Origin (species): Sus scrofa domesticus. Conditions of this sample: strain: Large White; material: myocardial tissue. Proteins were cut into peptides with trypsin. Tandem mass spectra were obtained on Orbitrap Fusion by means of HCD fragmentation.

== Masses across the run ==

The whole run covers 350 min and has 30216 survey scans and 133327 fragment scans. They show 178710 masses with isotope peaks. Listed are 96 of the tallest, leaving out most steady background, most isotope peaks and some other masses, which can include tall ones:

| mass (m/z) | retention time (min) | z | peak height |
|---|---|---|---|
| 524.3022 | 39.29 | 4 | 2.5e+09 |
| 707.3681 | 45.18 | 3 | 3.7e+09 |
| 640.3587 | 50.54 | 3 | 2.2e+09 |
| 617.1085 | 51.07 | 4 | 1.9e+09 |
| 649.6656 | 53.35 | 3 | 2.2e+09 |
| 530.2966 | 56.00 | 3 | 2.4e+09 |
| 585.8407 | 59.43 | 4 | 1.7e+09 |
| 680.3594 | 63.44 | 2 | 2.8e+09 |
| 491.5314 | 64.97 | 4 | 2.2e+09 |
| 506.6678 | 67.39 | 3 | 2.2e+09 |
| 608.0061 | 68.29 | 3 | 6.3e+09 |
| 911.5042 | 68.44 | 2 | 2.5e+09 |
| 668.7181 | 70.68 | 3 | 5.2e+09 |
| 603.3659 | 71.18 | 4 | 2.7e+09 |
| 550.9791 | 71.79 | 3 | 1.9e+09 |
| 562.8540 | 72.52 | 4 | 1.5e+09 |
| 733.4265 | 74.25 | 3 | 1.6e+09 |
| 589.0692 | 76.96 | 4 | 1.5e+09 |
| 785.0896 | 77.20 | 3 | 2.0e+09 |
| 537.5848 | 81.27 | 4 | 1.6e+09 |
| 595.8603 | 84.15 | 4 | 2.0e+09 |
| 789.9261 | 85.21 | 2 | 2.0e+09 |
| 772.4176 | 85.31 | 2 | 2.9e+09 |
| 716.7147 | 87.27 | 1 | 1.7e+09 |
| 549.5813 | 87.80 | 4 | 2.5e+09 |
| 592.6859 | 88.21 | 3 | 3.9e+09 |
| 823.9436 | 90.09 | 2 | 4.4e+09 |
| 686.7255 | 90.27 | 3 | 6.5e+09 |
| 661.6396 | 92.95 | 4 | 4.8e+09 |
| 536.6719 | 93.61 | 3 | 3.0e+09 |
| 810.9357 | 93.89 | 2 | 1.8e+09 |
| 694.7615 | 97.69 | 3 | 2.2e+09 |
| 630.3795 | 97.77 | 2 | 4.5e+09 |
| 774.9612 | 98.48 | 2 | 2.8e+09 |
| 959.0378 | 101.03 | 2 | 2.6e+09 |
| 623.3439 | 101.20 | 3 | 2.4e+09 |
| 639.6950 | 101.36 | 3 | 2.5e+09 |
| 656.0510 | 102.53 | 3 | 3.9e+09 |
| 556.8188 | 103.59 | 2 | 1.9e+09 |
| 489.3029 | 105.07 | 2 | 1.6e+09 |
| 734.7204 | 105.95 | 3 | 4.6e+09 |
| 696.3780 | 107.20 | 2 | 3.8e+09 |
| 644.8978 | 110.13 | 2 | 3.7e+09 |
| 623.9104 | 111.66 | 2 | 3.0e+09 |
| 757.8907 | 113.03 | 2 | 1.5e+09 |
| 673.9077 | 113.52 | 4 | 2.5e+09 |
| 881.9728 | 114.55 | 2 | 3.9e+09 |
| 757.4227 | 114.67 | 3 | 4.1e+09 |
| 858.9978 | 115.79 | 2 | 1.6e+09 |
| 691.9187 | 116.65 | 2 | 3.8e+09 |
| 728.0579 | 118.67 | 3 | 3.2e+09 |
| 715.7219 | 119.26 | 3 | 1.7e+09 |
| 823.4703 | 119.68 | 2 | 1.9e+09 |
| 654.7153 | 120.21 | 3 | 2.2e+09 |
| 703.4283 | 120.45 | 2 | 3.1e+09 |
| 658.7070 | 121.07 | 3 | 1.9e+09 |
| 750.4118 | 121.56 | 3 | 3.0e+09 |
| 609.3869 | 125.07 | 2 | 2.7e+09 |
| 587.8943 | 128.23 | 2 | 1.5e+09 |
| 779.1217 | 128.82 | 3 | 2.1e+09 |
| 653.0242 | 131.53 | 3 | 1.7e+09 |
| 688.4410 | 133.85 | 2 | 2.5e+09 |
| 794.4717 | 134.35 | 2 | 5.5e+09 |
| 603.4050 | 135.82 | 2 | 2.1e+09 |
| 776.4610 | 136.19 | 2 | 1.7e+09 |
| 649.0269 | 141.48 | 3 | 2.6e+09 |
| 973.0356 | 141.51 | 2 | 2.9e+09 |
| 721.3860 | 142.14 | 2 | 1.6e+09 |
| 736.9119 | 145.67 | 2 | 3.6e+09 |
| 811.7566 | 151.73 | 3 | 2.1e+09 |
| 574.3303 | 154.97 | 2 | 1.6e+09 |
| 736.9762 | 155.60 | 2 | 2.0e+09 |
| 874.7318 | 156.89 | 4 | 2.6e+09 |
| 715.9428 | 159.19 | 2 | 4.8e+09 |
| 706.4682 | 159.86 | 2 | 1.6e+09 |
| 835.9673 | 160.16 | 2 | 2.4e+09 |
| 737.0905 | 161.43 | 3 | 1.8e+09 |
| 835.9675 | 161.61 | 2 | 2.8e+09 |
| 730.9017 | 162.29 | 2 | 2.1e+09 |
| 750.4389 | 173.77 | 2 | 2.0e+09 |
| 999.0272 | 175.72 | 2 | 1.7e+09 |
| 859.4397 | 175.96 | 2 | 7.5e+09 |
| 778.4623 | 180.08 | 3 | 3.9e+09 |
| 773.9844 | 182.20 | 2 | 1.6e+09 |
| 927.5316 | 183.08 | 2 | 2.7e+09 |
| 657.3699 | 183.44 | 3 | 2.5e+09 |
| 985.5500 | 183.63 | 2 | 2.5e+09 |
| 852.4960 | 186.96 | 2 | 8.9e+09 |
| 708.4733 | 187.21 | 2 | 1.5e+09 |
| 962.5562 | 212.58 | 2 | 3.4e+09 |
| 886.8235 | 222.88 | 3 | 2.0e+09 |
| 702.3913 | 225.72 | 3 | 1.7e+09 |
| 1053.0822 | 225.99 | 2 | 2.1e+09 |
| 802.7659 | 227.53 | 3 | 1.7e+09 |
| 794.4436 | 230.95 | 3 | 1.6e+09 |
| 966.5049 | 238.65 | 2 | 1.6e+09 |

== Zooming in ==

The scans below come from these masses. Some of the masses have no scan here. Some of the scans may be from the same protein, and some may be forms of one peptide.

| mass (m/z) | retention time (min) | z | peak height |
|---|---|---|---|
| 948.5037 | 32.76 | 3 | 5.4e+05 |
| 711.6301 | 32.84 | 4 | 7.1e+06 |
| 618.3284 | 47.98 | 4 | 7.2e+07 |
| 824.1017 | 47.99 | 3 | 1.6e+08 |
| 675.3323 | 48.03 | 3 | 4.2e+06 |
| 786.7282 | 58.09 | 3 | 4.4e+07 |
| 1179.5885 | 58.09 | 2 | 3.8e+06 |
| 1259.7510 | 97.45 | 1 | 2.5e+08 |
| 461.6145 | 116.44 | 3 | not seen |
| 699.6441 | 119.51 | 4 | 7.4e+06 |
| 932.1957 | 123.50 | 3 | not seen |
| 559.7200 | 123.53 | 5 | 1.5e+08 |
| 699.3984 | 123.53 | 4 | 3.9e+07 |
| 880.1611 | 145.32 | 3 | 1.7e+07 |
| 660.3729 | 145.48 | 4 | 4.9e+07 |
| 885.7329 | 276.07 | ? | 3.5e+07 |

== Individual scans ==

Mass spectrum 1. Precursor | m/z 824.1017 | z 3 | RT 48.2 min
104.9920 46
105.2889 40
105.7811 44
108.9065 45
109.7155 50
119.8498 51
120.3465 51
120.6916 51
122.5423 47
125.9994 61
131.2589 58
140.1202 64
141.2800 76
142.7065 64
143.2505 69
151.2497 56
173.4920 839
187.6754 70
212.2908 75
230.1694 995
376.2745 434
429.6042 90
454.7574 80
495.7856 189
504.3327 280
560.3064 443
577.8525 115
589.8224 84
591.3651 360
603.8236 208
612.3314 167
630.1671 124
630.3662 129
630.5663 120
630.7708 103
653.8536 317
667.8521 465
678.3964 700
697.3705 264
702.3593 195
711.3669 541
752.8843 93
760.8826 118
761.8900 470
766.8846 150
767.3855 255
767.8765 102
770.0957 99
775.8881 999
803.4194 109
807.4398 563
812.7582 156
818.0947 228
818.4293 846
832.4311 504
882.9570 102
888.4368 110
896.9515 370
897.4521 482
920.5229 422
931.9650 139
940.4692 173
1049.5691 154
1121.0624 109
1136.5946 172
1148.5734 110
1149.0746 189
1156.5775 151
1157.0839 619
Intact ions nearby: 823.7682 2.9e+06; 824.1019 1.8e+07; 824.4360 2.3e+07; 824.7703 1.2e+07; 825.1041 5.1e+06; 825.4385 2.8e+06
Interpreted peaks:
ion	m/z
y1 +K(+229.16)	376.2745
y2 +Q	504.3327
y3 +S	591.3651
y4 +S	678.3964
y5 +E	807.4398
y6 +L	920.5229
y7 +E	1049.5691
y8 +S	1136.5946
b4(2+)	495.7856
b5(2+) +E	560.3064
b6(2+) +S	603.8236
b7(2+) +Q	667.8521
b8(2+) +S	711.3669
b9(2+) +E	775.8881
b10(2+) +L	832.4311
b11(2+) +E	896.9515
b12(2+) +S	940.4692
b8-H2O(2+)	702.3593
b9-H2O(2+)	766.8846
b11-NH3(2+)	888.4368
parent-H2O(3+)	818.0947
parent-NH3(3+)	818.4293
whole tag	230.1694
b9-H2O(2+) isotope	767.3855
b11(2+) isotope	897.4521
Putative peptide: (+229.16)-Q(-17.03)K(+229.16)YEESQSELESSQK(+229.16)
Probability: 70%

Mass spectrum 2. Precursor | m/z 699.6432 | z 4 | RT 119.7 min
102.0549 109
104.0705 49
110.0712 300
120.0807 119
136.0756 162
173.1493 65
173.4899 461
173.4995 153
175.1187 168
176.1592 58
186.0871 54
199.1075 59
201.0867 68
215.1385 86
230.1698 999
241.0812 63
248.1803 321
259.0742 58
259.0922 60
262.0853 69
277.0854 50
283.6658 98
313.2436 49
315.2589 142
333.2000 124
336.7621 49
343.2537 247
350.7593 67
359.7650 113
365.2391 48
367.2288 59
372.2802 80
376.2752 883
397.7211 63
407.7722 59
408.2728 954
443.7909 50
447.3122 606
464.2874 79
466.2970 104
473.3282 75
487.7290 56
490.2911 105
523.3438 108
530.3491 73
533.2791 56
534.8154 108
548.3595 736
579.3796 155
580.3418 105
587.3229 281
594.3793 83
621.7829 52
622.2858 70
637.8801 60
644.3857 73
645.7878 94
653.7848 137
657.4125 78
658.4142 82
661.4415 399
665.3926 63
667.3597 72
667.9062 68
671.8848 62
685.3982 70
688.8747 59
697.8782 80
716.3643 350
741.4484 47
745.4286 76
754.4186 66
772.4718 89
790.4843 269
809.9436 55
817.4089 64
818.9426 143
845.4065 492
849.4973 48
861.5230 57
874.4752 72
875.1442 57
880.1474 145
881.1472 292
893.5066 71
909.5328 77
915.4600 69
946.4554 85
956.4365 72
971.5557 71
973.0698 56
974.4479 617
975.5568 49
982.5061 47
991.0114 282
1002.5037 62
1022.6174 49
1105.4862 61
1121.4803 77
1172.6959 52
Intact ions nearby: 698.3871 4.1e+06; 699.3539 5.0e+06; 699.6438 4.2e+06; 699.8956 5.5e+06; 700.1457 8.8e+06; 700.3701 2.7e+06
Interpreted peaks:
ion	m/z
y1 +R	175.1187
y5	909.5328
y6 +L	1022.6174
y7(2+) +H	580.3418
y14(2+)	991.0114
b1 +(+229.16)-L	343.2537
b2(2+) +K(+229.16)	350.7593
b3(2+) +N(+0.98)	408.2728
b4(2+) +A	443.7909
b8(2+)	697.8782
b9(2+) +L	754.4186
b10(2+) +E	818.9426
y14-NH3(2+)	982.5061
b8-H2O(2+)	688.8747
b10-H2O(2+)	809.9436
a1	315.2589
imm. E	102.0549
imm. H	110.0712
imm. F	120.0807
imm. Y	136.0756
whole tag	230.1698
Putative peptide: (+229.16)-LK(+229.16)N(+0.98)AYEESLEHLETFK(+229.16)R
Probability: 99%

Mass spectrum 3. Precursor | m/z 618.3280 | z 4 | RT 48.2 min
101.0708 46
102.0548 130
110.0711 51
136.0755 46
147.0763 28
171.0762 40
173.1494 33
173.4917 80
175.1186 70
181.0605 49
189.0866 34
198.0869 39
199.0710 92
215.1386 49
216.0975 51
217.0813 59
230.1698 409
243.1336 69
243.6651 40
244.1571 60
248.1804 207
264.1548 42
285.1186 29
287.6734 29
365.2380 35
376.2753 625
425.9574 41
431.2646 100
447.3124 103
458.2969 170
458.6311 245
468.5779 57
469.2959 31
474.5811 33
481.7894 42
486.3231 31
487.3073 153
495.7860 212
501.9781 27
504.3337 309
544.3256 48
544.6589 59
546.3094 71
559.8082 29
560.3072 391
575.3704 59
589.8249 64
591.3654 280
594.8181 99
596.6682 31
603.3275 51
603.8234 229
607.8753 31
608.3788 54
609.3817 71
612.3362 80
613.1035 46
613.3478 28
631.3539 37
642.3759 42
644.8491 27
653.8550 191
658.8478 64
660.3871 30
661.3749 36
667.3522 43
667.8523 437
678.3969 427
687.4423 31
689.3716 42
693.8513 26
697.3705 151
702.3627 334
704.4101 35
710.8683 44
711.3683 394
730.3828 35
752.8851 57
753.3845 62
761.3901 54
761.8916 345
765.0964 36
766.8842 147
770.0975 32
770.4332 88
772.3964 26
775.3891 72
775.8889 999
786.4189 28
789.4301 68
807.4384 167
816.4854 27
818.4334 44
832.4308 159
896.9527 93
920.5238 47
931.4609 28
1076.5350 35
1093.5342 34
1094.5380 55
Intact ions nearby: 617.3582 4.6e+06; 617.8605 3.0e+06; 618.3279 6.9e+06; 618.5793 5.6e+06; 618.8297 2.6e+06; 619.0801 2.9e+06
Interpreted peaks:
ion	m/z
y1 +K(+229.16)	376.2753
y2 +Q	504.3337
y3 +S	591.3654
y4 +S	678.3969
y5 +E	807.4384
y6 +L	920.5238
b3(2+) +(+229.16)-Q(-17.03)K(+229.16)Y	431.2646
b4(2+) +E	495.7860
b5(2+) +E	560.3072
b6(2+) +S	603.8234
b7(2+) +Q	667.8523
b8(2+) +S	711.3683
b9(2+) +E	775.8889
b10(2+) +L	832.4308
b11(2+) +E	896.9527
y2-H2O	486.3231
y2-NH3	487.3073
y2-NH3(2+)	244.1571
y3-NH3(2+)	287.6734
y4-H2O	660.3871
y4-NH3	661.3749
y5-H2O	789.4301
b6-H2O(2+)	594.8181
b7-H2O(2+)	658.8478
b8-H2O(2+)	702.3627
b9-H2O(2+)	766.8842
b12-H2O(2+)	931.4609
int ES-CO	189.0866
int SQ-H2O	198.0869
int ES-H2O	199.0710
int EL-CO	215.1386
int SQ	216.0975
int ES	217.0813
int EL	243.1336
imm. Q	101.0708
imm. E	102.0548
imm. Y	136.0755
whole tag	230.1698
Putative peptide: (+229.16)-Q(-17.03)K(+229.16)YEESQSELESSQK(+229.16)
Probability: 70%

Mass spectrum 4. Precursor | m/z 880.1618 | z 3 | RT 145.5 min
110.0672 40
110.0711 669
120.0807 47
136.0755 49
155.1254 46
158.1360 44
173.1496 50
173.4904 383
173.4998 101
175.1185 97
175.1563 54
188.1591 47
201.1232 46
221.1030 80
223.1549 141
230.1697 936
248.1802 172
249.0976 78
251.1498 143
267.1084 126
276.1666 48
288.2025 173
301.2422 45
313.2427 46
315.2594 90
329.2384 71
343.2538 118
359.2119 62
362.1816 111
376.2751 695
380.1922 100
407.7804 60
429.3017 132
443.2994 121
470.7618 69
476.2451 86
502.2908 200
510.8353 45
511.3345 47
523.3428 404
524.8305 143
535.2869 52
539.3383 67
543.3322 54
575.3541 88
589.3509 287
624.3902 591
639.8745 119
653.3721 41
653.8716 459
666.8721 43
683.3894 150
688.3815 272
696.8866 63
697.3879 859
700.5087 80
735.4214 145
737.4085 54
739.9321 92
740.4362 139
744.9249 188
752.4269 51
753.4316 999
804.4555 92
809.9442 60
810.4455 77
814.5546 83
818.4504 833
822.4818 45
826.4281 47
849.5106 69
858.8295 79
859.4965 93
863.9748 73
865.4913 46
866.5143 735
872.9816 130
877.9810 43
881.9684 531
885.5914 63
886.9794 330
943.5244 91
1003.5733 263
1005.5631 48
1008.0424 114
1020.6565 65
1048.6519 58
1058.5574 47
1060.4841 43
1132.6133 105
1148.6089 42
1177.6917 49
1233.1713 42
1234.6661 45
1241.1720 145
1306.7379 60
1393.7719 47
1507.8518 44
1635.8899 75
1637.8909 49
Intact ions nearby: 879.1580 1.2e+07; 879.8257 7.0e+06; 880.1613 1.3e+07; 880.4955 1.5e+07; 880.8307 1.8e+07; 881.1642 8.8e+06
Interpreted peaks:
ion	m/z
y1 +K(+229.16)	376.2751
y2 +F	523.3428
y3 +T	624.3902
y4 +E	753.4316
y5 +L	866.5143
y6 +H	1003.5733
y6(2+)	502.2908
y7 +E	1132.6133
y9(2+) +SL	666.8721
y15(2+)	1148.6089
b1 +(+229.16)-L	343.2538
b2 +K(+229.16)	700.5087
b3 +N	814.5546
b3(2+)	407.7804
b4 +A	885.5914
b4(2+)	443.2994
b5 +Y	1048.6519
b5(2+)	524.8305
b6 +E	1177.6917
b6(2+)	589.3509
b7 +E	1306.7379
b7(2+)	653.8716
b8 +S	1393.7719
b8(2+)	697.3879
b10 +LE	1635.8899
b10(2+)	818.4504
b11(2+) +H	886.9794
b12(2+) +L	943.5244
b13(2+) +E	1008.0424
b14(2+) +T	1058.5574
y4-H2O	735.4214
b8-H2O(2+)	688.3815
b9-H2O(2+)	744.9249
b10-NH3(2+)	809.9442
b11-H2O(2+)	877.9810
a1	315.2594
a5	1020.6565
int SL	201.1232
int HL-CO	223.1549
int EH-H2O	249.0976
int HL	251.1498
int EH	267.1084
int LEH-H2O	362.1816
int LEH	380.1922
imm. H	110.0711
imm. F	120.0807
imm. Y	136.0755
whole tag	230.1697
b10-NH3(2+) isotope	810.4455
Putative peptide: (+229.16)-LK(+229.16)NAYEESLEHLETFK(+229.16)
Probability: 99%

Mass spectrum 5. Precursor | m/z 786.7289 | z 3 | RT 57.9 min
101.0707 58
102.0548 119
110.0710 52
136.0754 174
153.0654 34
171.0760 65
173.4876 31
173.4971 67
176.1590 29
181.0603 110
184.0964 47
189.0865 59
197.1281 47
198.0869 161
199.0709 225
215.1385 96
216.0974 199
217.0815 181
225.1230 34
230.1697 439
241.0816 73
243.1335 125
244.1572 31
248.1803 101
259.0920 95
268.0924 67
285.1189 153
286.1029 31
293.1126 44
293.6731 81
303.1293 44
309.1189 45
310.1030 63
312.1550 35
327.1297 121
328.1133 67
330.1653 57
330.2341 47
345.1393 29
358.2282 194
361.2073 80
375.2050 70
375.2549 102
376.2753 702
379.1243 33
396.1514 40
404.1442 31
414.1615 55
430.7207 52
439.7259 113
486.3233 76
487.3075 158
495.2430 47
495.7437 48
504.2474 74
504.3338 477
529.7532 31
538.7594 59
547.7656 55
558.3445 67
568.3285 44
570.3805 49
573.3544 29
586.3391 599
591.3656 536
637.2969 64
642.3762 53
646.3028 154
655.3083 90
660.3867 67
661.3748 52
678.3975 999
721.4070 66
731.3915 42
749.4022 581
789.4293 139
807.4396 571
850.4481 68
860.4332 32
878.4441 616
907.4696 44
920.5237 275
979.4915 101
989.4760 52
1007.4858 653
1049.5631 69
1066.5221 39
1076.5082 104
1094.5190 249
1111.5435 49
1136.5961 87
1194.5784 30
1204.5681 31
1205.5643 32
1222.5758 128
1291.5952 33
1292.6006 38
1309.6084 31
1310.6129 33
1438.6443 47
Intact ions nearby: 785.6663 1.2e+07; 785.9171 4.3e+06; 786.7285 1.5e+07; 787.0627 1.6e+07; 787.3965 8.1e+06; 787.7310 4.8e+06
Interpreted peaks:
ion	m/z
y1 +K(+229.16)	376.2753
y2 +Q	504.3338
y3 +S	591.3656
y4 +S	678.3975
y5 +E	807.4396
y6 +L	920.5237
y7 +E	1049.5631
y8 +S	1136.5961
b1 +(+229.16)-Q	358.2282
b2 +K(+100.02)	586.3391
b2(2+)	293.6731
b3 +Y	749.4022
b3(2+)	375.2050
b4 +E	878.4441
b4(2+)	439.7259
b5 +E	1007.4858
b5(2+)	504.2474
b6 +S	1094.5190
b6(2+)	547.7656
b7 +Q	1222.5758
b8 +S	1309.6084
b8(2+)	655.3083
b9 +E	1438.6443
y2-H2O	486.3233
y2-NH3	487.3075
y2-NH3(2+)	244.1572
y3-H2O	573.3544
y4-H2O	660.3867
y4-NH3	661.3748
y5-H2O	789.4293
b2-H2O	568.3285
b3-H2O	731.3915
b4-H2O	860.4332
b4-H2O(2+)	430.7207
b5-H2O	989.4760
b5-H2O(2+)	495.2430
b6-H2O	1076.5082
b6-H2O(2+)	538.7594
b7-H2O	1204.5681
b8-H2O	1291.5952
b8-H2O(2+)	646.3028
a1	330.2341
a2	558.3445
a3	721.4070
a4	850.4481
a5	979.4915
a6	1066.5221
a7	1194.5784
int ES-CO	189.0865
int SQ-H2O	198.0869
int ES-H2O	199.0709
int EL-CO	215.1385
int SQ	216.0974
int ES	217.0815
int EL-H2O	225.1230
int EE-H2O	241.0816
int EL	243.1335
int EE	259.0920
int SQS-H2O	285.1189
int YE	293.1126
int SQS	303.1293
int SEL-H2O	312.1550
int ESQ-H2O	327.1297
int SEL	330.1653
int ESQ	345.1393
imm. Q	101.0707
imm. E	102.0548
imm. Y	136.0754
whole tag	230.1697
b5-H2O(2+) isotope	495.7437
b7-H2O isotope	1205.5643
b8-H2O isotope	1292.6006
b8 isotope	1310.6129
Putative peptide: (+229.16)-QK(+100.02)YEESQSELESSQK(+229.16)
Probability: 90%

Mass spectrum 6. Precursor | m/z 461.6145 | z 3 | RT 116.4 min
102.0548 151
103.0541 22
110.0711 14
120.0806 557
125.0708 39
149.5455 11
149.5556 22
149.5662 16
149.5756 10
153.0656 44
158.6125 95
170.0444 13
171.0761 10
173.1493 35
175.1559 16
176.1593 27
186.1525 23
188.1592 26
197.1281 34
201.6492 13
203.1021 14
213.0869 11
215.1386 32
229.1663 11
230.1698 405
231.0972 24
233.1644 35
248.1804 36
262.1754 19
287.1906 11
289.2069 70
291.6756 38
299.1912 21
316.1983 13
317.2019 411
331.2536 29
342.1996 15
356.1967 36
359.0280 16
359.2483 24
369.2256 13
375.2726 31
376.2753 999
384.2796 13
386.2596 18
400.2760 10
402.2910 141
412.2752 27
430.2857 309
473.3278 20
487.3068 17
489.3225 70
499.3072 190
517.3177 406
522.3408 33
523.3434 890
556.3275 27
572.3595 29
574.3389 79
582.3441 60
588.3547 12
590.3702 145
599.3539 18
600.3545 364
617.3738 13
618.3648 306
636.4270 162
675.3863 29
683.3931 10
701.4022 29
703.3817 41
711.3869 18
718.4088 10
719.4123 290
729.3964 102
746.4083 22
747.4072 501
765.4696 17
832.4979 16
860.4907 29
Interpreted peaks:
ion	m/z
y1 +K(+229.16)	376.2753
y2 +F	523.3434
y2(2+)	262.1754
y3 +L	636.4270
y4 +E	765.4696
b1 +(+229.16)-S	317.2019
b2 +L	430.2857
b3 +S	517.3177
b4 +T	618.3648
b5 +E	747.4072
b6 +L	860.4907
y1-NH3	359.2483
b2-H2O	412.2752
b3-H2O	499.3072
b4-H2O	600.3545
b5-H2O	729.3964
a1	289.2069
a2	402.2910
a3	489.3225
a4	590.3702
a5	719.4123
a6	832.4979
int TE-CO	203.1021
int TE-H2O	213.0869
int TE	231.0972
imm. E	102.0548
imm. F	120.0806
whole tag	230.1698
Putative peptide: (+229.16)-SLSTELFK(+229.16)
Probability: 50%
Close rivals: (+229.16)-SLSTEIFK(+229.16) (50%)

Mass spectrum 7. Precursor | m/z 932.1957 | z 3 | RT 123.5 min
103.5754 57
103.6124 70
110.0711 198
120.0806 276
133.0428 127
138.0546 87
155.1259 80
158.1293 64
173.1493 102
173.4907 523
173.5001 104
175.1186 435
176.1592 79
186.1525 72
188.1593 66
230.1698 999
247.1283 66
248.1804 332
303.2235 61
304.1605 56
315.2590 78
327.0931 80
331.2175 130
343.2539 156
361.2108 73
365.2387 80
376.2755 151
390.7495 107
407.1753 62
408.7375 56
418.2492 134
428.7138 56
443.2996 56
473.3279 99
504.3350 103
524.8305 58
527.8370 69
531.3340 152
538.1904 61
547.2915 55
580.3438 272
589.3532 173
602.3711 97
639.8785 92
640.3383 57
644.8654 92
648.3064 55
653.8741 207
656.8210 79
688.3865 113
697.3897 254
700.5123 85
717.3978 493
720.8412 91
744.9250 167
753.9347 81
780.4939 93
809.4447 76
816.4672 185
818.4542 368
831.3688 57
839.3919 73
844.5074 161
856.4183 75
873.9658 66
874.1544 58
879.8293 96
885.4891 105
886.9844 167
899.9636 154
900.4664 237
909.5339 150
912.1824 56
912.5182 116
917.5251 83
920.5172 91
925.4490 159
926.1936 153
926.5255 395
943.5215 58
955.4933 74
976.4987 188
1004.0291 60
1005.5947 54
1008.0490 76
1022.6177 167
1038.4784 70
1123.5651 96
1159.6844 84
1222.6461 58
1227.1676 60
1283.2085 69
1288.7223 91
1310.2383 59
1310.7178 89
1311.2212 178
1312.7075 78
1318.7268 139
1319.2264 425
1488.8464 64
Compared with scan 2, the neutral mass is about 0.98 Da lighter. Shared peaks include scan 2's b1, y1, y5, y6 and y7(2+). Moved by the same mass, divided by the ion's charge: that scan's b4(2+) to 443.2996, b8(2+) to 697.3897, b9(2+) to 753.9347, b10(2+) to 818.4542.
Interpreted peaks:
ion	m/z
y1 +R	175.1186
y4 +TFK(+229.16)	780.4939
y4(2+)	390.7495
y5 +E	909.5339
y6 +L	1022.6177
y7 +H	1159.6844
y7(2+)	580.3438
y8 +E	1288.7223
y8(2+)	644.8654
y10 +SL	1488.8464
y10(2+)	744.9250
y11(2+) +E	809.4447
y12(2+) +E	873.9658
y13(2+) +Y	955.4933
b1 +(+229.16)-L	343.2539
b2 +K(+229.16)	700.5123
b4(2+) +NA	443.2996
b5(2+) +Y	524.8305
b6(2+) +E	589.3532
b7(2+) +E	653.8741
b8(2+) +S	697.3897
b9(2+) +L	753.9347
b10(2+) +E	818.4542
b11(2+) +H	886.9844
b12(2+) +L	943.5215
b13(2+) +E	1008.0490
b16(2+) +TFK(+229.16)	1310.7178
y6-NH3	1005.5947
b8-H2O(2+)	688.3865
a1	315.2590
parent-H2O(3+)	926.1936
parent-NH3(3+)	926.5255
imm. H	110.0711
imm. F	120.0806
whole tag	230.1698
b16(2+) isotope	1311.2212
Putative peptide: (+229.16)-LK(+229.16)NAYEESLEHLETFK(+229.16)R
Probability: 99%

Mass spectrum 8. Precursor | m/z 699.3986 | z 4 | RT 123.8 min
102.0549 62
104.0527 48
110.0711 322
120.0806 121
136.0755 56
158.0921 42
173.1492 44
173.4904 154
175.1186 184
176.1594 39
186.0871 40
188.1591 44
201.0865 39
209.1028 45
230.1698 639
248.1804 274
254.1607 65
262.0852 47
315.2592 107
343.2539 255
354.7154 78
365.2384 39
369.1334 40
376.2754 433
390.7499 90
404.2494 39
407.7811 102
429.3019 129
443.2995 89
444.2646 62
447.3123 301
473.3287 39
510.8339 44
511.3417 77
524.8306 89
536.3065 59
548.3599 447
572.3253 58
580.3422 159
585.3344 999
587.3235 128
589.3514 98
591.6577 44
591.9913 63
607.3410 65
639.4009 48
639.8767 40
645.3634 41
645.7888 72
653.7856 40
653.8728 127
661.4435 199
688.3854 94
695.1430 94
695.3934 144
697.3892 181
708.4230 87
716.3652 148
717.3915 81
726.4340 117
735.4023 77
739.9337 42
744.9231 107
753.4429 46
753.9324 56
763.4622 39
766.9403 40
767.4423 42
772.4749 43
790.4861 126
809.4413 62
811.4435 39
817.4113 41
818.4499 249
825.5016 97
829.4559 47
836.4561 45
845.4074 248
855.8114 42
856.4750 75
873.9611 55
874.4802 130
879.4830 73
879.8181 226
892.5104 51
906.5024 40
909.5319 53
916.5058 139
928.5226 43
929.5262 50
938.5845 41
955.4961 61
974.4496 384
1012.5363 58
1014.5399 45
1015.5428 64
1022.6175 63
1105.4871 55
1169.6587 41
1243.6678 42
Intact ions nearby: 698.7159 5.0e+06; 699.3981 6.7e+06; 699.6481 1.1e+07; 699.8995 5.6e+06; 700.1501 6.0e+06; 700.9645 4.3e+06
The same neutral mass as scan 7, at another charge and at about the same time. Shared peaks include that scan's y4(2+), y5, y6, y7(2+), y10(2+), y11(2+), y12(2+) and y13(2+).
Interpreted peaks:
ion	m/z
y1 +R	175.1186
y4(2+) +TFK(+229.16)	390.7499
y5 +E	909.5319
y6 +L	1022.6175
y7(2+) +H	580.3422
y10(2+) +SLE	744.9231
y11(2+) +E	809.4413
y12(2+) +E	873.9611
y13(2+) +Y	955.4961
b1 +(+229.16)-L	343.2539
b3(2+) +K(+229.16)N	407.7811
b4(2+) +A	443.2995
b5(2+) +Y	524.8306
b6(2+) +E	589.3514
b7(2+) +E	653.8728
b8(2+) +S	697.3892
b9(2+) +L	753.9324
b10(2+) +E	818.4499
b11(3+) +H	591.6577
y1-NH3	158.0921
y4-NH3	763.4622
y5-NH3	892.5104
b7-NH3(2+)	645.3634
b8-H2O(2+)	688.3854
a1	315.2592
parent-NH3(4+)	695.1430
imm. E	102.0549
imm. H	110.0711
imm. F	120.0806
imm. Y	136.0755
whole tag	230.1698
b11(3+) isotope	591.9913
parent-NH3(4+) isotope	695.3934
Putative peptide: (+229.16)-LK(+229.16)NAYEESLEHLETFK(+229.16)R
Probability: 99%
Likely interfering peptide: (+229.16)-IPAQSVILLHAC(+57.02)AHNPTGVDPRPEQWK(+229.16) (5+), giving y1 376.2754, b3 511.3417, b4 639.4009, b5 726.4340, b6 825.5016, y5 916.5058, b7 938.5845, y7 1169.6587

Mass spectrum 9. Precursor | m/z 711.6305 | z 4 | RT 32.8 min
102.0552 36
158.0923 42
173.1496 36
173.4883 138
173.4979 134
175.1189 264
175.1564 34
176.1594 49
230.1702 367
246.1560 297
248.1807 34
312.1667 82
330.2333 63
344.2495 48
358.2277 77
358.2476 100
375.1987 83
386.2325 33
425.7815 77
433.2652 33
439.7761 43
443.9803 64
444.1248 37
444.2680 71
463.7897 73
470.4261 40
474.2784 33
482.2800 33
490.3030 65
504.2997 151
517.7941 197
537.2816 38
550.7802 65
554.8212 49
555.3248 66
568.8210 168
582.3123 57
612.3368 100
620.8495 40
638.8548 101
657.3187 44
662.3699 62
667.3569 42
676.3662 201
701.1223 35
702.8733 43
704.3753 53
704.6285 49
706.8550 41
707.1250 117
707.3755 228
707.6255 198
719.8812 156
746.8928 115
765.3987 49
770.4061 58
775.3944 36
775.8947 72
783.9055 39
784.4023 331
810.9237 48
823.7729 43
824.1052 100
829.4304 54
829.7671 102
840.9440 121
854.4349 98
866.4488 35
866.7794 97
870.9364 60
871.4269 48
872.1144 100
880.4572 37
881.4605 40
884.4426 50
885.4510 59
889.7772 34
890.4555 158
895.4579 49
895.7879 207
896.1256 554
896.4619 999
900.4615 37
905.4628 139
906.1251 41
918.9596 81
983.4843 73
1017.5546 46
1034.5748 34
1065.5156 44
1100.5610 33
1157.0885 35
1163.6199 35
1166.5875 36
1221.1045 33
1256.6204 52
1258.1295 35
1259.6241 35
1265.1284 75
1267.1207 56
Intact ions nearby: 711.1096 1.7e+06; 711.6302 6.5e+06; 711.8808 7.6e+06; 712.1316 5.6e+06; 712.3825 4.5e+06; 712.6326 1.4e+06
Interpreted peaks:
ion	m/z
y1 +R	175.1189
y2 +A	246.1560
y3 +E	375.1987
y6(2+) +SQK(+229.16)	474.2784
y7 +S	1034.5748
y7(2+)	517.7941
y8 +E	1163.6199
y8(2+)	582.3123
y9(2+) +L	638.8548
y11(2+) +SE	746.8928
y12(2+) +Q	810.9237
y13(2+) +S	854.4349
y14(2+) +E	918.9596
y15(2+) +E	983.4843
y17(3+) +K(+229.16)Y	829.4304
b1 +(+229.16)-Q	358.2277
b2(2+) +K(+229.16)	358.2476
b3(2+) +Y	439.7761
b4(2+) +E	504.2997
b5(2+) +E	568.8210
b6(2+) +S	612.3368
b7(2+) +Q	676.3662
b8(2+) +S	719.8812
b9(2+) +E	784.4023
b10(2+) +L	840.9440
b11(2+) +E	905.4628
b15(3+)	823.7729
b16(3+) +E	866.7794
y1-NH3	158.0923
y7-NH3	1017.5546
b7-H2O(2+)	667.3569
b9-H2O(2+)	775.3944
b9-NH3(2+)	775.8947
b11-H2O(2+)	896.4619
a1	330.2333
parent-H2O(4+)	707.1250
parent-NH3(4+)	707.3755
imm. E	102.0552
whole tag	230.1702
parent-NH3(4+) isotope	707.6255
b15(3+) isotope	824.1052
y17(3+) isotope	829.7671
Putative peptide: (+229.16)-QK(+229.16)YEESQSELESSQK(+229.16)EAR
Probability: 99%

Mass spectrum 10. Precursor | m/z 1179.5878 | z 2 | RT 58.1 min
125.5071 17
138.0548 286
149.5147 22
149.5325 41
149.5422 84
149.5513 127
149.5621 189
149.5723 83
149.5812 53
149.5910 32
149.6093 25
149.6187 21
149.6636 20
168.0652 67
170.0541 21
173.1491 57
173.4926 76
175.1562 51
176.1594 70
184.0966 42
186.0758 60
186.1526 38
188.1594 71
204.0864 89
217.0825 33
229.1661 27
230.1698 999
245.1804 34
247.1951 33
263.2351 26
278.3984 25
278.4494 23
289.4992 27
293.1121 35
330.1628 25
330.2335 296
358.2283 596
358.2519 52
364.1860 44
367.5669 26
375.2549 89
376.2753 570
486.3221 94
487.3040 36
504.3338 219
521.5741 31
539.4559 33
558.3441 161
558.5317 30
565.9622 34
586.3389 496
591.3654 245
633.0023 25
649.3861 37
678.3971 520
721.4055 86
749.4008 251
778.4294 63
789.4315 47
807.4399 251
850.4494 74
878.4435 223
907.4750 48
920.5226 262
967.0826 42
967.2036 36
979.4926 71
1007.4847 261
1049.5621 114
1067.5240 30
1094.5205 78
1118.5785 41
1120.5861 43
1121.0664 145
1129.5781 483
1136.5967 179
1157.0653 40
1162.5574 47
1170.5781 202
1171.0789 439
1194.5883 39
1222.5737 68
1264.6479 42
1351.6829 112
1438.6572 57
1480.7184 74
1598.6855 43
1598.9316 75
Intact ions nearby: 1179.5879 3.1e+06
Same neutral mass as scan 5, in a different charge state and at about the same time. The peaks in common include that scan's y1, y2, y3, y4, y5, y6, y7 and y8.
Interpreted peaks:
ion	m/z
y1 +K(+229.16)	376.2753
y2 +Q	504.3338
y3 +S	591.3654
y4 +S	678.3971
y5 +E	807.4399
y6 +L	920.5226
y7 +E	1049.5621
y8 +S	1136.5967
y9 +Q	1264.6479
y10 +S	1351.6829
y11 +E	1480.7184
b1 +(+229.16)-Q	358.2283
b2 +K(+100.02)	586.3389
b3 +Y	749.4008
b4 +E	878.4435
b5 +E	1007.4847
b6 +S	1094.5205
b7 +Q	1222.5737
b9 +SE	1438.6572
y2-H2O	486.3221
y2-NH3	487.3040
y5-H2O	789.4315
y8-H2O	1118.5785
a1	330.2335
a2	558.3441
a3	721.4055
a4	850.4494
a5	979.4926
a7	1194.5883
parent-H2O(2+)	1170.5781
parent-NH3(2+)	1171.0789
int ES	217.0825
int YE	293.1121
int SEL	330.1628
whole tag	230.1698
Putative peptide: (+229.16)-QK(+100.02)YEESQSELESSQK(+229.16)
Probability: 90%

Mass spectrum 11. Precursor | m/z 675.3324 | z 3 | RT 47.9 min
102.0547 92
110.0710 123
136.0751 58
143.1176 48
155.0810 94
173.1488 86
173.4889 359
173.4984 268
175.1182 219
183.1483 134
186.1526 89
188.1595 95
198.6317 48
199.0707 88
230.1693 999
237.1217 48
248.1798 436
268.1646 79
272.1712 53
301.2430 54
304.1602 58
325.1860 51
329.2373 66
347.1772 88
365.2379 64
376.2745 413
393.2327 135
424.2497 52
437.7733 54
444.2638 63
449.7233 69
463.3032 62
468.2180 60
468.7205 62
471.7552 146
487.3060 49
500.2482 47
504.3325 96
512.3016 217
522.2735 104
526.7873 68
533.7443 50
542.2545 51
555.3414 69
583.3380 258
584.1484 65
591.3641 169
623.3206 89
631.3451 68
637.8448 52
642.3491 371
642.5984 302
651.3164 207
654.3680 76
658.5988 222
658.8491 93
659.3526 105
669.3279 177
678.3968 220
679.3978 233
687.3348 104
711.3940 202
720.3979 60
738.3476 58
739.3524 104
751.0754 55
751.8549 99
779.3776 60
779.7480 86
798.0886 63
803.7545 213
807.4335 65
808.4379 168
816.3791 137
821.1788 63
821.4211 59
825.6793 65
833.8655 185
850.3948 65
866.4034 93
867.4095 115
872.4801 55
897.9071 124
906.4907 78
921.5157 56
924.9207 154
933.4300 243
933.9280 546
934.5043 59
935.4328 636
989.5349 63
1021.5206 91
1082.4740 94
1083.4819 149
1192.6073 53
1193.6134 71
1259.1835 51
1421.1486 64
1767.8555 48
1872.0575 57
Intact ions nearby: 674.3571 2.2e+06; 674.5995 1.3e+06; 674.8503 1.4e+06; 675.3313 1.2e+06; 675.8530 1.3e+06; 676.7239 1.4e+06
Against scan 10, the neutral mass is about 334.19 Da lighter. Recurring here: that scan's y1, y2, y3 and y4.
Interpreted peaks:
ion	m/z
y1 +K(+229.16)	376.2745
y2 +Q	504.3325
y3 +S	591.3641
y4 +S	678.3968
y6(2+) +LE(+21.98)	471.7552
y10(2+)	687.3348
y11(2+) +E	751.8549
y12(2+) +E	816.3791
b1 +(+229.16)-Y	393.2327
b2 +E	522.2735
b3 +E	651.3164
b4 +S	738.3476
b5 +Q	866.4034
b7 +SE	1082.4740
y2-NH3	487.3060
b6-H2O	935.4328
a1	365.2379
a3	623.3206
parent-H2O(3+)	669.3279
imm. E	102.0547
imm. Y	136.0751
whole tag	230.1693
Putative peptide: (+229.16)-YEESQSELESSQK(+229.16) with a sodium ion in place of a proton (+21.982 Da) (unlocalised)
Probability: 90%

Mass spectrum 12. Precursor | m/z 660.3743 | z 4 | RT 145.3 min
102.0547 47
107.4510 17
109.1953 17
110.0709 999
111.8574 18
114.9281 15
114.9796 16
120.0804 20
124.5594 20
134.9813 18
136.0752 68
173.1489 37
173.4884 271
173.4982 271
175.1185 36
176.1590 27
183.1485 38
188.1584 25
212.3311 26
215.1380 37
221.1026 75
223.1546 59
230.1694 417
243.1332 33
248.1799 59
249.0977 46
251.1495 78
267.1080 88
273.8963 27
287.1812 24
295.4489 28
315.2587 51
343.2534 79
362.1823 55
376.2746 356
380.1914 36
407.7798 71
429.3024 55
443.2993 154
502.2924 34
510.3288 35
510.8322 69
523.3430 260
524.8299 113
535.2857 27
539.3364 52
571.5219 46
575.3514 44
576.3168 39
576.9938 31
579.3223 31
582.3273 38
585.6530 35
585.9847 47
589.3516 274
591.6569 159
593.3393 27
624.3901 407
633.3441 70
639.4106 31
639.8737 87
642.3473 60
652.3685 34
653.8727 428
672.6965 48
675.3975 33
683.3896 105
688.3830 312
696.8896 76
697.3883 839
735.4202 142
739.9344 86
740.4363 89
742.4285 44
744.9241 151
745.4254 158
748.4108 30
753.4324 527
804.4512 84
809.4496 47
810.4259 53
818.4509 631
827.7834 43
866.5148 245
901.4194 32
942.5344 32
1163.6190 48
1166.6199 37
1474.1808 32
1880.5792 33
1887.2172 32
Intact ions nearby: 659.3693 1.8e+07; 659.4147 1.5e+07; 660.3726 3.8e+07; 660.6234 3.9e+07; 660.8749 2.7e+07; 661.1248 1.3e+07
The same neutral mass as scan 4, at another charge and at about the same time. The peaks in common include that scan's b8(2+), b10(2+), y1, y2, y3, y4, y5 and y6(2+).
Interpreted peaks:
ion	m/z
y1 +K(+229.16)	376.2746
y2 +F	523.3430
y3 +T	624.3901
y4 +E	753.4324
y5 +L	866.5148
y6(2+) +H	502.2924
b1 +(+229.16)-L	343.2534
b3(2+) +K(+229.16)N	407.7798
b4(2+) +A	443.2993
b5(2+) +Y	524.8299
b6(2+) +E	589.3516
b7(2+) +E	653.8727
b8(2+) +S	697.3883
b10(2+) +LE	818.4509
b11(3+) +H	591.6569
y4-H2O	735.4202
b8-H2O(2+)	688.3830
b9-H2O(2+)	744.9241
b10-H2O(2+)	809.4496
a1	315.2587
int LE-CO	215.1380
int HL-CO	223.1546
int LE	243.1332
int EH-H2O	249.0977
int HL	251.1495
int EH	267.1080
int LEH-H2O	362.1823
int LEH	380.1914
imm. E	102.0547
imm. H	110.0709
imm. F	120.0804
imm. Y	136.0752
whole tag	230.1694
b9-H2O(2+) isotope	745.4254
Putative peptide: (+229.16)-LK(+229.16)NAYEESLEHLETFK(+229.16)
Probability: 99%

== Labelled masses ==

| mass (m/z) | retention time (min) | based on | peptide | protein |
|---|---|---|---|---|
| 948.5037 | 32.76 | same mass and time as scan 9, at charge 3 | (+229.16)-QK(+229.16)YEESQSELESSQK(+229.16)EAR | MYH7 |
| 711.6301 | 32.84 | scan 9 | (+229.16)-QK(+229.16)YEESQSELESSQK(+229.16)EAR | MYH7 |
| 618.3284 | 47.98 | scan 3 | (+229.16)-Q(-17.03)K(+229.16)YEESQSELESSQK(+229.16) (uncertain) | MYH7, if the peptide is right |
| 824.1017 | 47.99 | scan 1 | (+229.16)-Q(-17.03)K(+229.16)YEESQSELESSQK(+229.16) (uncertain) | MYH7, if the peptide is right |
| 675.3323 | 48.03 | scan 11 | (+229.16)-YEESQSELESSQK(+229.16) with a sodium ion in place of a proton (+21.982 Da) (unlocalised) | MYH7 |
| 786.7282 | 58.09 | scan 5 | (+229.16)-QK(+100.02)YEESQSELESSQK(+229.16) | MYH7 |
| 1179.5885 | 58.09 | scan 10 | (+229.16)-QK(+100.02)YEESQSELESSQK(+229.16) | MYH7 |
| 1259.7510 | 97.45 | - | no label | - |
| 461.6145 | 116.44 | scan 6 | (+229.16)-SLSTELFK(+229.16) (I or L uncertain) | MYH7 (or a close relative) |
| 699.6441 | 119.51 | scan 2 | (+229.16)-LK(+229.16)N(+0.98)AYEESLEHLETFK(+229.16)R | MYH7 |
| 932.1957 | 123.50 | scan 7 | (+229.16)-LK(+229.16)NAYEESLEHLETFK(+229.16)R | MYH7 |
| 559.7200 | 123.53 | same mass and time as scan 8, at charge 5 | (+229.16)-LK(+229.16)NAYEESLEHLETFK(+229.16)R | MYH7 |
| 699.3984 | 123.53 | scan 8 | (+229.16)-LK(+229.16)NAYEESLEHLETFK(+229.16)R | MYH7 |
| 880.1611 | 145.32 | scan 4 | (+229.16)-LK(+229.16)NAYEESLEHLETFK(+229.16) | MYH7 |
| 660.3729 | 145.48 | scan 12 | (+229.16)-LK(+229.16)NAYEESLEHLETFK(+229.16) | MYH7 |
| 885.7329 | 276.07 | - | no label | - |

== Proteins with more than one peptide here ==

- Scans 2, 4, 5, 6, 7, 8, 9, 10, 11 and 12: 6 peptides of Myosin-7 (MYH7, P79293). These scans cover residues 1458-1500 of its 1935 residues. 1 of the peptides could also come from a close relative. Scans 1 and 3 may belong here too.